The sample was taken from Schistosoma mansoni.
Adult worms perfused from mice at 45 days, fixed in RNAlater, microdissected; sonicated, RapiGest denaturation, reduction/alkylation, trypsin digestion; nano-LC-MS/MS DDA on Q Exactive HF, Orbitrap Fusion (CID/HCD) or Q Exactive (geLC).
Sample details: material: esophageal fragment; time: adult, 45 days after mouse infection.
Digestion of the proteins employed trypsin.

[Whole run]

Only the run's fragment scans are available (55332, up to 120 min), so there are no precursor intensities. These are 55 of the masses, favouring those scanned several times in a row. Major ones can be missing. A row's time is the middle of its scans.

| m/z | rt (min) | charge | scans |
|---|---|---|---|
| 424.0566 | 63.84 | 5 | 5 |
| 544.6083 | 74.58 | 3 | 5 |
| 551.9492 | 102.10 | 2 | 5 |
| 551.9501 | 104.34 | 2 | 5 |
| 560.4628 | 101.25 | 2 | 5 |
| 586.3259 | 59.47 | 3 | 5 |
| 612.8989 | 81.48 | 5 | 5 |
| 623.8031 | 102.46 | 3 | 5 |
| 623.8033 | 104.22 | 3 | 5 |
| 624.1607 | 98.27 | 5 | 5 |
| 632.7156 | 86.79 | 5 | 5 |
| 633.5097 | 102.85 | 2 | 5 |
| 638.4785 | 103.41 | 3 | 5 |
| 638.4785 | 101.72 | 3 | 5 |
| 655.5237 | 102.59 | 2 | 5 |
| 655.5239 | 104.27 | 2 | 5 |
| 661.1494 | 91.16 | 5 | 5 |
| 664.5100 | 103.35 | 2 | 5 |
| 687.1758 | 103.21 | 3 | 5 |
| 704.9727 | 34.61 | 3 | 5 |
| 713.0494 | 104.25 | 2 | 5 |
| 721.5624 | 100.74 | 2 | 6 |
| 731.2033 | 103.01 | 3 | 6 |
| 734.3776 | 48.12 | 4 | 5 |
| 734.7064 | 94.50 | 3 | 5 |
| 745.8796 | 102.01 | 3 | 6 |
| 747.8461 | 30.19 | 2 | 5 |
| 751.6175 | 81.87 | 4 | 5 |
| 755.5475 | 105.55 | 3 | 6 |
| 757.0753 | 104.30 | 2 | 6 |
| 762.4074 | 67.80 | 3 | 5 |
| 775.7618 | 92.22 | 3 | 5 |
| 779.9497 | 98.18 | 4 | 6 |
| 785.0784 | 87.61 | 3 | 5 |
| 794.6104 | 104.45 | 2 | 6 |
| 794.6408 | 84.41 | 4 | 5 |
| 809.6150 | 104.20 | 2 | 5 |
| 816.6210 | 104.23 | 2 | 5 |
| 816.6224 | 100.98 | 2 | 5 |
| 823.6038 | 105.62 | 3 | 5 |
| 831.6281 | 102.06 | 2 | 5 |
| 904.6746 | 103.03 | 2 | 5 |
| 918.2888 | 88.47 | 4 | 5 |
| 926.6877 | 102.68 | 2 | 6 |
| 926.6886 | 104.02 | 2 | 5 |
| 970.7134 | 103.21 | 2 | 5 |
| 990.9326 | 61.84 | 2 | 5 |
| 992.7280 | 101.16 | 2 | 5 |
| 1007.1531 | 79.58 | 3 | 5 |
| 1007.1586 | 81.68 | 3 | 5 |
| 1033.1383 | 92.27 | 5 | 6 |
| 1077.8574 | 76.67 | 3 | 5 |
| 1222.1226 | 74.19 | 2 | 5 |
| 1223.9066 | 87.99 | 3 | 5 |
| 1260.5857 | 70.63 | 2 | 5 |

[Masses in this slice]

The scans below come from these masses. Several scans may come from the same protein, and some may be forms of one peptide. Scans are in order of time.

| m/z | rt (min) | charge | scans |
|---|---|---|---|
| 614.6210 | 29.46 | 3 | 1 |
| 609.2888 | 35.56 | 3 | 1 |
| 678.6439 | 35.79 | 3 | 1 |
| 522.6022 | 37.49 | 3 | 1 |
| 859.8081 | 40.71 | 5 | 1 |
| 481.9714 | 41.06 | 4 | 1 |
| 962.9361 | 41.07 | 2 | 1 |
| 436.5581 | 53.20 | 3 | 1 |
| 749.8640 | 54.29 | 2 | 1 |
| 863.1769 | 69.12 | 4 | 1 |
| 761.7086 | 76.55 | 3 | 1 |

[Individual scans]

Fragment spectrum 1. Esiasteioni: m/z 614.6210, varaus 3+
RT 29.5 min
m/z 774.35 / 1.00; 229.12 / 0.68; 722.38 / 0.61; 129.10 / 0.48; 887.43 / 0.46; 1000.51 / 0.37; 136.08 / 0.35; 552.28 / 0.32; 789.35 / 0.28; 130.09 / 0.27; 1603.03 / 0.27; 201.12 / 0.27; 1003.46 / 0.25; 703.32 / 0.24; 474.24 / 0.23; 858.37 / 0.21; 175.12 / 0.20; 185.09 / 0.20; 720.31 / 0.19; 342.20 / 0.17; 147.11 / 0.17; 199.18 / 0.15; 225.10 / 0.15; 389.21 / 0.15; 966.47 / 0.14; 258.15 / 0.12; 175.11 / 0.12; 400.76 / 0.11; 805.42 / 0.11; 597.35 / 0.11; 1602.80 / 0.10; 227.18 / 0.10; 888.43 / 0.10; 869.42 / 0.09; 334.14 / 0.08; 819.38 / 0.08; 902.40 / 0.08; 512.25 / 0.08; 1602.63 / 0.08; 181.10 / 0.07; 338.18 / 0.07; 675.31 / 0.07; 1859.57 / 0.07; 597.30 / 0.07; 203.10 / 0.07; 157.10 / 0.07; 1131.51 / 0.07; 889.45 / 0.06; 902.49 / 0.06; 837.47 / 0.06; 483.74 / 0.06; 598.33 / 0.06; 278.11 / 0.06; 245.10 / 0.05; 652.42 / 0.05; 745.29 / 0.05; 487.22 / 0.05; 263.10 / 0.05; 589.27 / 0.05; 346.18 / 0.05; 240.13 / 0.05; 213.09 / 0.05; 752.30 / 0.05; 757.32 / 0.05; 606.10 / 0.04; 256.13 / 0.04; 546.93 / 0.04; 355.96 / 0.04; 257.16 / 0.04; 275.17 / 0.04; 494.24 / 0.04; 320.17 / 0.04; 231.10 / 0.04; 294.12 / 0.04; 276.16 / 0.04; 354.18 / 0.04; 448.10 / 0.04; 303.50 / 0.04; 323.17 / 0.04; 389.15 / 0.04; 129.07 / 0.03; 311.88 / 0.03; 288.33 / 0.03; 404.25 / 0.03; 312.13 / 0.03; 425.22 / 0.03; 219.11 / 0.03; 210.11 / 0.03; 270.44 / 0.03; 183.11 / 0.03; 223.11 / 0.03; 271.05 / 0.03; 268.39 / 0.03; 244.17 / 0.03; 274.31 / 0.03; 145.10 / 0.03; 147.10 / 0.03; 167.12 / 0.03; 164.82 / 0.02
Marked peaks: y1 at 147.11 | y2 at 275.17 | y3 at 389.21 | y4 at 552.28 | y6 at 722.38 | y7 at 869.42 | y8 at 966.47 | y8++ at 483.74 | b2 at 201.12 | b3 at 338.18 | b4 at 425.22 | b5 at 512.25 | b6 at 675.31 | b7 at 789.35 | b9++ at 487.22 | y1-H2O at 129.10 | y1-NH3 at 130.09 | y2-H2O at 257.16 | y2-NH3 at 258.15 | y7-CH4SO at 805.42 | b2-H2O at 183.11 | b3-H2O at 320.17 | b5-H2O at 494.24 | b8-H2O at 858.37 | int. SHS-H2O at 294.12 | int. SHS at 312.13 | int. SPM(+15.99)G at 389.15 | Imm-Y at 136.08
Assignment: ISHSSYNSPM(+15.99)GLYNQK (99%)
Another precursor seems to contribute: VEIIANDQGNR (2+, m/z 614.82): y1 at 175.12 | b2 at 229.12 | b3 at 342.20 | y3 at 346.18 | y4 at 474.24 | y5 at 589.27 | y6 at 703.32 | y7 at 774.35 | y8 at 887.43 | y9 at 1000.51

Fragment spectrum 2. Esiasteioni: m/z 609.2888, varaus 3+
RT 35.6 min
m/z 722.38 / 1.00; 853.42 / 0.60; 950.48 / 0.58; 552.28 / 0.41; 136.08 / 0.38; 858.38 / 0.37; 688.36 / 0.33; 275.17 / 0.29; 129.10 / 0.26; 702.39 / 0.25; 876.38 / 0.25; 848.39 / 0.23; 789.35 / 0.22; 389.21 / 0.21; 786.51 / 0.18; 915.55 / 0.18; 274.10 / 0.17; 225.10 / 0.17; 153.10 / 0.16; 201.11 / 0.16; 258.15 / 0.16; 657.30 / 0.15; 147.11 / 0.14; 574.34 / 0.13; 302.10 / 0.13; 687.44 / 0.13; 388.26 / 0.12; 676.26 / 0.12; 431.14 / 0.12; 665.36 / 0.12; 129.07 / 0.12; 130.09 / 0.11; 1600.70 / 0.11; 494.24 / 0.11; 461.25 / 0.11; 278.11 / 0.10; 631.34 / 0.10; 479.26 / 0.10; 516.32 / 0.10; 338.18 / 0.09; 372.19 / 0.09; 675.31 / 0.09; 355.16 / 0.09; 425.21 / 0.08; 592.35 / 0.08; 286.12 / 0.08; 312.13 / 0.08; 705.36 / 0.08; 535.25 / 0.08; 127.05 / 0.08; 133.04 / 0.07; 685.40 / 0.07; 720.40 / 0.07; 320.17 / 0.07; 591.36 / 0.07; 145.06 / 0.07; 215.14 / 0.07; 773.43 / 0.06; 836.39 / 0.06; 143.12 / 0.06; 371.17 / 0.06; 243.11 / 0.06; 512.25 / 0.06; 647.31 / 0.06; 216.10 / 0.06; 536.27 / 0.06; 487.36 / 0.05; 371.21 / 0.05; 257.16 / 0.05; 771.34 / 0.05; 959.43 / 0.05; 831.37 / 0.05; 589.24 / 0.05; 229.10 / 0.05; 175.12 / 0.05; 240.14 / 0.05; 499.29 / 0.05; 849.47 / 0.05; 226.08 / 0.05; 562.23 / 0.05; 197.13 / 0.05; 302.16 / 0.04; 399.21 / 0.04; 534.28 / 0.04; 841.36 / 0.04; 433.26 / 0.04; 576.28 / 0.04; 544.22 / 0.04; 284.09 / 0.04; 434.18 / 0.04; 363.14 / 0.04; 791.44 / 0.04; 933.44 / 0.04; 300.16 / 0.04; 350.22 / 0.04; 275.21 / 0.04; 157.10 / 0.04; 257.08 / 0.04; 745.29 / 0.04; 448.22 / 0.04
Relative to scan 1, the neutral mass is about 16.00 Da lighter. Shared peaks include scan 1's b5, b6, b7, y1, y2, y3, y4 and y6. Shifted by that mass: scan 1's y7 to 853.42, y8 to 950.48.
Marked peaks: y1 at 147.11 | y2 at 275.17 | y3 at 389.21 | y4 at 552.28 | y5 at 665.36 | y6 at 722.38 | y7 at 853.42 | y8 at 950.48 | y10++ at 576.28 | b3 at 338.18 | b4 at 425.21 | b5 at 512.25 | b6 at 675.31 | b7 at 789.35 | b8 at 876.38 | y1-H2O at 129.10 | y1-NH3 at 130.09 | y2-H2O at 257.16 | y2-NH3 at 258.15 | y3-NH3 at 372.19 | y4-NH3 at 535.25 | y6-NH3 at 705.36 | y7-NH3 at 836.39 | y8-NH3 at 933.44 | b3-H2O at 320.17 | b5-H2O at 494.24 | b6-H2O at 657.30 | b7-H2O at 771.34 | b8-H2O at 858.38 | b15-H2O++ at 831.37 | a6 at 647.31 | a8 at 848.39 | int. PM-CO at 201.11 | int. SH at 225.10 | int. PM at 229.10 | int. NQ at 243.11 | int. YN at 278.11 | int. PMG at 286.12 | int. SHS at 312.13 | int. PMGL at 399.21 | int. GLYN at 448.22 | Imm-Y at 136.08
Assignment: ISHSSYNSPMGLYNQK (99%)

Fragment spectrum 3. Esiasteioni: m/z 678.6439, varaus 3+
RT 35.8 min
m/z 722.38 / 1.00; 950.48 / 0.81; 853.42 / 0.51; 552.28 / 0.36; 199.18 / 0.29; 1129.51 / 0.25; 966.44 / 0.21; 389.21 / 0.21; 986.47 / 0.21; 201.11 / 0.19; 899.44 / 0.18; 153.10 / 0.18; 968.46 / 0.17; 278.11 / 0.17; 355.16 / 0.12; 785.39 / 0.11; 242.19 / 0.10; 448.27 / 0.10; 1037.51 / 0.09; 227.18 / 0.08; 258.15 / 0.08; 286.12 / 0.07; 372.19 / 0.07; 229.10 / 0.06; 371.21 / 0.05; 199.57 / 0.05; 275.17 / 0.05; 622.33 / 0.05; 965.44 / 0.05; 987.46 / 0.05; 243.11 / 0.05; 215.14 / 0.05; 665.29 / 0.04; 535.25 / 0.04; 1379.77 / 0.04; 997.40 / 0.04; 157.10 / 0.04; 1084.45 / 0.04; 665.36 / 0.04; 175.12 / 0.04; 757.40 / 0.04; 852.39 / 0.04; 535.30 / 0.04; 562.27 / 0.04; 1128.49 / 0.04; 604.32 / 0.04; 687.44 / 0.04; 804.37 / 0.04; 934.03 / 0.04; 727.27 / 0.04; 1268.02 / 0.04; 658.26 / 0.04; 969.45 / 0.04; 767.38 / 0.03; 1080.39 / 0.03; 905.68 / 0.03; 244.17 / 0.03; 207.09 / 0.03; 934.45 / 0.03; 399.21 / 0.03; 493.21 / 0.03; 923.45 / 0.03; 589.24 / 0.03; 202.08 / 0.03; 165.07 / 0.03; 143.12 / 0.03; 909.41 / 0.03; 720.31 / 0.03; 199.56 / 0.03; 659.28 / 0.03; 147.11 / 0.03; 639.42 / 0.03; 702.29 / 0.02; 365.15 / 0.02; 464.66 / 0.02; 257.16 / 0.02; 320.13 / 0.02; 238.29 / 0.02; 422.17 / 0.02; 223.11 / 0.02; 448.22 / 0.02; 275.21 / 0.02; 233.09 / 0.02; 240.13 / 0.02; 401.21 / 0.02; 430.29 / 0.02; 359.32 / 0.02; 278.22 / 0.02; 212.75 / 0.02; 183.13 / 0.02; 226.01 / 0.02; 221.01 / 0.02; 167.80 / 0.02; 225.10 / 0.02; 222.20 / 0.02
Marked peaks: no assignments
Assignment: no peptide assigned

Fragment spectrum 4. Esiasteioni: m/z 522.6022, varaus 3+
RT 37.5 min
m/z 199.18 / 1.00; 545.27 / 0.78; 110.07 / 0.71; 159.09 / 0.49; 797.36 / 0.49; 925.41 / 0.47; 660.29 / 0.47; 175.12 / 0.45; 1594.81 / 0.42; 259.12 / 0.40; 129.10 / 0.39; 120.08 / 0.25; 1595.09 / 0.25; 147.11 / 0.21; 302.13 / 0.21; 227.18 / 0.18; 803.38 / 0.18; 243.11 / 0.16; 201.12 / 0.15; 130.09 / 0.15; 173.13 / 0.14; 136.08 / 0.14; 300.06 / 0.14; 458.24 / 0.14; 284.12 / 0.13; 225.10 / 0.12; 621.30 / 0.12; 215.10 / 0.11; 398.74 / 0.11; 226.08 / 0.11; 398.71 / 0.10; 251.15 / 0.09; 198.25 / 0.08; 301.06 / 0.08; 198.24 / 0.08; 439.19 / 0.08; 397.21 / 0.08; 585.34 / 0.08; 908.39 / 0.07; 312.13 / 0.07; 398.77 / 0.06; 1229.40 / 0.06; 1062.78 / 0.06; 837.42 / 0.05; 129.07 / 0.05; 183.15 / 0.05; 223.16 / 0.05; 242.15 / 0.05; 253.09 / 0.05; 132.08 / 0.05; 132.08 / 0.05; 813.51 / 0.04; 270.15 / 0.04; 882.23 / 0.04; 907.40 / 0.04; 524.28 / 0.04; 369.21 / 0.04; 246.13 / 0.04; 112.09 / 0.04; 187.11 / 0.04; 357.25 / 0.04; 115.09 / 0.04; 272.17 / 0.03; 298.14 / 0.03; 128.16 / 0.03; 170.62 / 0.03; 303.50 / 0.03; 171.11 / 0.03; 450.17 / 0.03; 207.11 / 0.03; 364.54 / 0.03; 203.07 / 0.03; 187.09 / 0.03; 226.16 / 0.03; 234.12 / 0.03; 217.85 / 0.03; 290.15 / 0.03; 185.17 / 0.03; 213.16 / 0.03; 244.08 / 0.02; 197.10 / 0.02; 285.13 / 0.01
Marked peaks: y1 at 175.12 | y2 at 290.15 | y4 at 458.24 | y5 at 545.27 | y6 at 660.29 | y7 at 797.36 | y8 at 925.41 | b2 at 227.18 | y8-H2O at 907.40 | y8-NH3 at 908.39 | a2 at 199.18 | int. SI-CO at 173.13 | int. IV-CO at 185.17 | int. VD-CO at 187.11 | int. SI at 201.12 | int. DS at 203.07 | int. IV at 213.16 | int. VD at 215.10 | int. IQ at 242.15 | int. HD at 253.09 | int. PAD at 284.12 | int. VDS at 302.13 | Imm-H at 110.07 | Imm-R-NH3 at 112.09
Assignment: LIVDSIQHDSPADR (99%)
Another precursor seems to contribute: HSVDLSWTPPKHDGGNPIK (4+, m/z 522.02): y1 at 147.11 | b2 at 225.10 | y3 at 357.25 | b4 at 439.19 | y6 at 585.34 | y8 at 837.42

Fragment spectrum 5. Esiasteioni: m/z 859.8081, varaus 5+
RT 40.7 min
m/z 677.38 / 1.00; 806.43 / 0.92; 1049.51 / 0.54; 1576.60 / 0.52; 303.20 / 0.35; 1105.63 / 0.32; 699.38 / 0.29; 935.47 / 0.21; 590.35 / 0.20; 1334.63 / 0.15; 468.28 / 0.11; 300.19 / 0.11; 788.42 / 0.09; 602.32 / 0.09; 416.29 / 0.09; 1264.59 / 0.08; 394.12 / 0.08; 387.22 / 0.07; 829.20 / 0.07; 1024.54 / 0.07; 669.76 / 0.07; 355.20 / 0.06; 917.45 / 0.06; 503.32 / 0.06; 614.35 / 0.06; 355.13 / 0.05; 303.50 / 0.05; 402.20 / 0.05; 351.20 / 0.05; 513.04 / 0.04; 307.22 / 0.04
Marked peaks: y3 at 303.20 | y4 at 416.29 | y5 at 503.32 | y6 at 590.35 | y7 at 677.38 | y8 at 806.43 | y9 at 935.47 | y10 at 1049.51 | b3 at 300.19 | b4 at 387.22 | b6 at 614.35 | y8-H2O at 788.42 | y9-H2O at 917.45 | y25-H2O++ at 1334.63 | b5-H2O at 468.28 | int. SSVQ at 402.20
Assignment: IVSSVQMSPNNSHNNHQAYGTHVNLEATSQNEESSSIGVK (90%)

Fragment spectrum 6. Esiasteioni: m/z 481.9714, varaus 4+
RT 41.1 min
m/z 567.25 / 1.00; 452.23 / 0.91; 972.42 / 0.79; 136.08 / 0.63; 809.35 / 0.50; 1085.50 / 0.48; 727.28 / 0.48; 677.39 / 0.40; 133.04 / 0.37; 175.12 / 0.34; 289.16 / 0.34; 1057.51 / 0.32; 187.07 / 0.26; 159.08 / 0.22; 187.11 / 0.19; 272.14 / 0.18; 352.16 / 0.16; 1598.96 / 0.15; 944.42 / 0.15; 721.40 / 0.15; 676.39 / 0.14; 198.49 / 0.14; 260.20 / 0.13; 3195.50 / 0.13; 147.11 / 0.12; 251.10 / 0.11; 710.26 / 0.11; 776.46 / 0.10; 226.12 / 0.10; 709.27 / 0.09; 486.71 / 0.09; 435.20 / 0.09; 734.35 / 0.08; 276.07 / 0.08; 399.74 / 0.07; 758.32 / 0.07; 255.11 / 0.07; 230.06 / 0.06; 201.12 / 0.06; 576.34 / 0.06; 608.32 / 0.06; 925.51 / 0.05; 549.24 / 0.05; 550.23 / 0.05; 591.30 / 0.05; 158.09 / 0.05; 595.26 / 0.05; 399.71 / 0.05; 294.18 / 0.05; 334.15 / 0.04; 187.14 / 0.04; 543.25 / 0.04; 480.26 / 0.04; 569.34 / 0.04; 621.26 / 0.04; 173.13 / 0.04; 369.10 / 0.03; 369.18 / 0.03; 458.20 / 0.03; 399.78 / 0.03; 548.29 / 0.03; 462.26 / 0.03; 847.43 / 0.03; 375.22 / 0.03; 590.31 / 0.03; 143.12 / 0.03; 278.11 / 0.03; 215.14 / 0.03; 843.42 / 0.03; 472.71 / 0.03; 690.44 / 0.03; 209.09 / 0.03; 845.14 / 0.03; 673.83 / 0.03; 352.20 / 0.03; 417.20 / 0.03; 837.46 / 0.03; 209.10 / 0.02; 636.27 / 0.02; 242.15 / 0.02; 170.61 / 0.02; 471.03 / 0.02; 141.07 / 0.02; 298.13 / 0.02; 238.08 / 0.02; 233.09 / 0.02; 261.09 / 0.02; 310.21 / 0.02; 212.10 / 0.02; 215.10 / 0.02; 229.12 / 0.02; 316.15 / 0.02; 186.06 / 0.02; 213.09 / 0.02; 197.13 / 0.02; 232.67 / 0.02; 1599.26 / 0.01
Marked peaks: y1 at 175.12 | y2 at 289.16 | y3 at 452.23 | y4 at 567.25 | y5 at 727.28 | b2 at 215.10 | b3 at 352.16 | b4++ at 212.10 | b7 at 809.35 | b8 at 972.42 | b8++ at 486.71 | b9 at 1085.50 | b9++ at 543.25 | y1-NH3 at 158.09 | y2-NH3 at 272.14 | y3-NH3 at 435.20 | y4-H2O at 549.24 | y4-NH3 at 550.23 | y5-H2O at 709.27 | b3-H2O at 334.15 | a2 at 187.11 | a8 at 944.42 | a9 at 1057.51 | int. AD-CO at 159.08 | int. AD at 187.07 | int. HA at 209.10 | int. C(+57.02)D at 276.07 | int. YN at 278.11 | int. ADRD at 458.20 | int. RDYL at 548.29 | Imm-C(cam) at 133.04 | Imm-Y at 136.08
Assignment: DVHADRDYLLC(+57.02)DYNR (99%)

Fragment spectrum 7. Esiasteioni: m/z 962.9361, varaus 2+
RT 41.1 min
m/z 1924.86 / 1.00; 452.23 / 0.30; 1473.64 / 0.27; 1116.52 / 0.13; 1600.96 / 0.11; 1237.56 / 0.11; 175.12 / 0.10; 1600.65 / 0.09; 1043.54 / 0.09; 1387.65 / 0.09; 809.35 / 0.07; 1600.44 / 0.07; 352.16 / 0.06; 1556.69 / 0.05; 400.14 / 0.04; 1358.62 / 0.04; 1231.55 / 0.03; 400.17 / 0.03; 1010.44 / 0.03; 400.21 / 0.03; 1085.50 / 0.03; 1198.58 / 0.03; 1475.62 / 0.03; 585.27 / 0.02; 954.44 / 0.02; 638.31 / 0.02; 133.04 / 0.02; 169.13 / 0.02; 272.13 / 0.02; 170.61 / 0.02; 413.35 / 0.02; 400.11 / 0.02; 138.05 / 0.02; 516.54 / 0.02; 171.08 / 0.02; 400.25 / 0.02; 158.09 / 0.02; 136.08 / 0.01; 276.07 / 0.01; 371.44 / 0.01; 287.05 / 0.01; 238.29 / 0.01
Same neutral mass as scan 6, at another charge and at about the same time. Recurring here: scan 6's b3, b7, b9, y1 and y3.
Marked peaks: y1 at 175.12 | y3 at 452.23 | y8 at 1116.52 | y9 at 1231.55 | y10 at 1387.65 | b3 at 352.16 | b7 at 809.35 | b9 at 1085.50 | b10 at 1198.58 | b11 at 1358.62 | b12 at 1473.64 | y1-NH3 at 158.09 | y2-NH3 at 272.13 | y12-NH3 at 1556.69 | precursor at 1924.86 | int. C(+57.02)D at 276.07 | Imm-C(cam) at 133.04 | Imm-Y at 136.08
Assignment: DVHADRDYLLC(+57.02)DYNR (99%)

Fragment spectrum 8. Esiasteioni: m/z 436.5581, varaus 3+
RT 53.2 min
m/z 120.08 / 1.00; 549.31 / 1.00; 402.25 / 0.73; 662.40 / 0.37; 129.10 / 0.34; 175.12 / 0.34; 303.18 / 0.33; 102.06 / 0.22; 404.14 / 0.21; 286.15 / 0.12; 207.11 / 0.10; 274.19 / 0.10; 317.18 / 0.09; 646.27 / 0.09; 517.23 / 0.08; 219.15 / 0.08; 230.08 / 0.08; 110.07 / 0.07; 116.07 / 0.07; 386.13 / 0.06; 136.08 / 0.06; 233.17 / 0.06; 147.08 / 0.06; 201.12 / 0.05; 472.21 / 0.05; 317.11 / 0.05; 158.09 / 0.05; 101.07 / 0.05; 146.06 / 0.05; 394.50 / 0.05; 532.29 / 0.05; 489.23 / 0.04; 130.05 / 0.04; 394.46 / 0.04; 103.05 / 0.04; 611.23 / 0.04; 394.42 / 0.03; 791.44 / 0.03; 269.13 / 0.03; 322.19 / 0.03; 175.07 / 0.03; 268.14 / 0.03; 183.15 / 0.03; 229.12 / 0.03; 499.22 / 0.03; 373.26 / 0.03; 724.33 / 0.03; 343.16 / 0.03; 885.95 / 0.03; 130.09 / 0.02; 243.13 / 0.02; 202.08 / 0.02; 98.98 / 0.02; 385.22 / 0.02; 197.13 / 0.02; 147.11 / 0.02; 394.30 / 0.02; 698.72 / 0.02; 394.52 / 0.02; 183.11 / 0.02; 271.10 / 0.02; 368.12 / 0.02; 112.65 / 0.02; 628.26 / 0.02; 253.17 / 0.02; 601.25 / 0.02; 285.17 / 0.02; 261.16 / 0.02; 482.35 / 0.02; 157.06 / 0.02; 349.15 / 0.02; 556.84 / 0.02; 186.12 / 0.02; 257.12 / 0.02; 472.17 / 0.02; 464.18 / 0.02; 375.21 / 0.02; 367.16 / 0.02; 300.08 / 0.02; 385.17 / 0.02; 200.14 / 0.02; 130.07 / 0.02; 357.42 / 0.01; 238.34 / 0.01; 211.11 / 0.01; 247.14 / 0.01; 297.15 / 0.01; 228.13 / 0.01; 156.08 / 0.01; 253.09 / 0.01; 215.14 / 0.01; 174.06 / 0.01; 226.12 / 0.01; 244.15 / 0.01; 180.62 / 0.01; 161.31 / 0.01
Marked peaks: y1 at 175.12 | y2 at 303.18 | y3 at 402.25 | y4 at 549.31 | y5 at 662.40 | y6 at 791.44 | b2 at 175.07 | b4 at 404.14 | b5 at 517.23 | b6 at 646.27 | y1-NH3 at 158.09 | y2-H2O at 285.17 | y2-NH3 at 286.15 | y3-NH3 at 385.22 | y4-NH3 at 532.29 | b2-H2O at 157.06 | b3-H2O at 271.10 | b4-H2O at 386.13 | b5-H2O at 499.22 | b6-H2O at 628.26 | a2 at 147.08 | a5 at 489.23 | int. VQ-CO at 200.14 | int. DL-CO at 201.12 | int. SN at 202.08 | int. LE-CO at 215.14 | int. FV-CO at 219.15 | int. VQ at 228.13 | int. DL at 229.12 | int. ND at 230.08 | int. LF-CO at 233.17 | int. LE at 243.13 | int. FV at 247.14 | int. LF at 261.16 | int. SND at 317.11 | int. NDL at 343.16 | int. FVQ at 375.21 | int. NDLE at 472.21 | Imm-Q at 101.07 | Imm-E at 102.06 | Imm-F at 120.08
Assignment: SSNDLELFVQR (99%)

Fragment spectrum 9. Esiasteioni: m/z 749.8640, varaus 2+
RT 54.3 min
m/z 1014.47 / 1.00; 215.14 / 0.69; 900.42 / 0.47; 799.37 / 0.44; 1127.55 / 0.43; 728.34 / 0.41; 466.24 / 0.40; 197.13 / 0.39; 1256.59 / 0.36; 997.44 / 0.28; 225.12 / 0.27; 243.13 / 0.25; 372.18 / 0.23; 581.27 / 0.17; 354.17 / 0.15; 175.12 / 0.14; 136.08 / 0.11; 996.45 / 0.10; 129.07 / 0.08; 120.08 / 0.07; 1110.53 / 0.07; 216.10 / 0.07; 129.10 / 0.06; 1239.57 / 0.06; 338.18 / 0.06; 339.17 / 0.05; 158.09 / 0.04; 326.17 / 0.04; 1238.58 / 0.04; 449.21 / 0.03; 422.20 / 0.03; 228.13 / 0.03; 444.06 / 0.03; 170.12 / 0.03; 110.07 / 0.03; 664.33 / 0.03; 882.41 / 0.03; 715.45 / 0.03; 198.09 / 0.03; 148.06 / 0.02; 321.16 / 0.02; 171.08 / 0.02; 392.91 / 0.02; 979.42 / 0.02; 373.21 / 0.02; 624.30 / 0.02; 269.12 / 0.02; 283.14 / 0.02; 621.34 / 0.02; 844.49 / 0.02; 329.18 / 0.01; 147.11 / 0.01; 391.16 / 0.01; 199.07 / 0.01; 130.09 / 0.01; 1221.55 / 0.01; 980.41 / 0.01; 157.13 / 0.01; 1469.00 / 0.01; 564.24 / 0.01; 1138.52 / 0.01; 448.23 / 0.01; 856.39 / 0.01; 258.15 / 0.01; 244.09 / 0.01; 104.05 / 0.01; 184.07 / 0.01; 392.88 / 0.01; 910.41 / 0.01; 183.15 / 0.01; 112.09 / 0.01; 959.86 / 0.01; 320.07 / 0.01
Marked peaks: y1 at 175.12 | y2 at 338.18 | y3 at 466.24 | y4 at 581.27 | y5 at 728.34 | y6 at 799.37 | y7 at 900.42 | y8 at 1014.47 | y9 at 1127.55 | y10 at 1256.59 | b2 at 243.13 | b3 at 372.18 | y1-NH3 at 158.09 | y2-NH3 at 321.16 | y3-H2O at 448.23 | y3-NH3 at 449.21 | y4-NH3 at 564.24 | y7-H2O at 882.41 | y8-H2O at 996.45 | y8-NH3 at 997.44 | y9-NH3 at 1110.53 | y10-H2O at 1238.58 | y10-NH3 at 1239.57 | b2-H2O at 225.12 | b3-H2O at 354.17 | a2 at 215.14 | int. NT-H2O at 198.09 | int. NT at 216.10 | int. IN at 228.13 | int. DQ at 244.09 | int. INT at 329.18 | int. FDQ at 391.16 | Imm-R-NH3 at 112.09 | Imm-F at 120.08 | Imm-Y at 136.08
Assignment: EIEINTAFDQYR (99%)

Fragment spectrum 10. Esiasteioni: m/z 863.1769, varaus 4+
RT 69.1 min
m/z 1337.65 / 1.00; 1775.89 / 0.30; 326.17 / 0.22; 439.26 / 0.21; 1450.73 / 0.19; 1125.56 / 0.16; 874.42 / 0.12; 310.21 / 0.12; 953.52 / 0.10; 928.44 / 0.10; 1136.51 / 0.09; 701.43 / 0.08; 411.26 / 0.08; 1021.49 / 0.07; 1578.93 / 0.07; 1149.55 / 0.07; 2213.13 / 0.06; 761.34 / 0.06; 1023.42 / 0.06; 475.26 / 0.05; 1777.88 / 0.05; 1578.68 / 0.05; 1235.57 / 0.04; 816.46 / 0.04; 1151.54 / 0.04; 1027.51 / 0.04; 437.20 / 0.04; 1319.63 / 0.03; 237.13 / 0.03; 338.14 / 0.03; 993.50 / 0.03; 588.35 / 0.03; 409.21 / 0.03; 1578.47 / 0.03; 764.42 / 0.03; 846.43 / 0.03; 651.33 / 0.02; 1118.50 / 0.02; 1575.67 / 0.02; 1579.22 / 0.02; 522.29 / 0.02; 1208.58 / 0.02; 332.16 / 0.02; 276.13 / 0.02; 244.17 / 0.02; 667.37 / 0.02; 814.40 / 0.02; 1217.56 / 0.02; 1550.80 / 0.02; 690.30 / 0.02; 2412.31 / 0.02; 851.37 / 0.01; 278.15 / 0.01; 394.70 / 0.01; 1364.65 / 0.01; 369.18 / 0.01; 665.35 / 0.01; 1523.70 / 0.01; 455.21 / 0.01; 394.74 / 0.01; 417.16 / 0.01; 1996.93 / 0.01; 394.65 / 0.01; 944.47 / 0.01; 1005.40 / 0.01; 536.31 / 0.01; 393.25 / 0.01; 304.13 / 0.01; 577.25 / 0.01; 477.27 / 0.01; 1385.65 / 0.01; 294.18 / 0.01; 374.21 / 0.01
Marked peaks: no assignments
Assignment: no peptide assigned

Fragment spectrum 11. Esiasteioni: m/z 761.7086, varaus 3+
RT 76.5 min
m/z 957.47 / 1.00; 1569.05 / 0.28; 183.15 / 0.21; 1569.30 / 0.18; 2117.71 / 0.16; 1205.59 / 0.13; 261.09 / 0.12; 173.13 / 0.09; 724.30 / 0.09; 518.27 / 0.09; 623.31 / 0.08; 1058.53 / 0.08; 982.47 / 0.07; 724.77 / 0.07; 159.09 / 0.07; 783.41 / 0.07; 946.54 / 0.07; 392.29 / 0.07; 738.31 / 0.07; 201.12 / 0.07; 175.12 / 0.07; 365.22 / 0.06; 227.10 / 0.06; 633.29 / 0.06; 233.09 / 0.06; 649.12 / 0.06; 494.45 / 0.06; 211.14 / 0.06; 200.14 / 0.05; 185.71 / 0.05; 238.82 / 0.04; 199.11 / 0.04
Marked peaks: y1 at 175.12 | y4 at 518.27 | y5 at 633.29 | y8 at 957.47 | y9 at 1058.53 | y10 at 1205.59 | b2 at 261.09 | b6 at 738.31 | a2 at 233.09 | int. LS-CO at 173.13 | int. PI-CO at 183.15 | int. TP at 199.11 | int. LS at 201.12 | int. PI at 211.14
Assignment: MELSNYLNIFTPINDQQSR (90%)

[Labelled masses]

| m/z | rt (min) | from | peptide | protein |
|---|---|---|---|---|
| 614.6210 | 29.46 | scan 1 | ISHSSYNSPM(+15.99)GLYNQK | Putative pdz and lim domain protein (G4VPH8) |
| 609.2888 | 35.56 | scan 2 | ISHSSYNSPMGLYNQK | Putative pdz and lim domain protein (G4VPH8) |
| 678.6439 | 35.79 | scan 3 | unassigned | - |
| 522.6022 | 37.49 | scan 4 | LIVDSIQHDSPADR | PDZ domain-containing protein (A0A5K4F910) |
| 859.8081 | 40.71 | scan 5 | IVSSVQMSPNNSHNNHQAYGTHVNLEATSQNEESSSIGVK | Putative pdz and lim domain protein (G4VPH8) |
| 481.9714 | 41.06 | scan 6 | DVHADRDYLLC(+57.02)DYNR | F-actin-capping protein subunit beta (A0A5K4F8V1) |
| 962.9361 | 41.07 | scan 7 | DVHADRDYLLC(+57.02)DYNR | F-actin-capping protein subunit beta (A0A5K4F8V1) |
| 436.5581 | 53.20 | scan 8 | SSNDLELFVQR | Putative pdz and lim domain protein (G4VPH8) |
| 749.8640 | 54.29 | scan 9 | EIEINTAFDQYR | F-actin-capping protein subunit beta (A0A5K4F8V1) |
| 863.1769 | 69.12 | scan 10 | unassigned | - |
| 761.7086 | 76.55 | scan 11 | MELSNYLNIFTPINDQQSR | PDZ domain-containing protein (A0A5K4F910) |

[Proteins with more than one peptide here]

- Scans 1, 2, 5 and 8: 3 peptides of Putative pdz and lim domain protein (G4VPH8). These scans cover residues 78-88, 131-170 and 201-216 of its 321 residues.
- Scans 4 and 11: 2 peptides of PDZ domain-containing protein (A0A5K4F910). These scans cover residues 954-972 and 1770-1783 of its 2292 residues.
- Scans 6, 7 and 9: 2 peptides of F-actin-capping protein subunit beta (A0A5K4F8V1). These scans cover residues 86-100 and 131-142 of its 310 residues.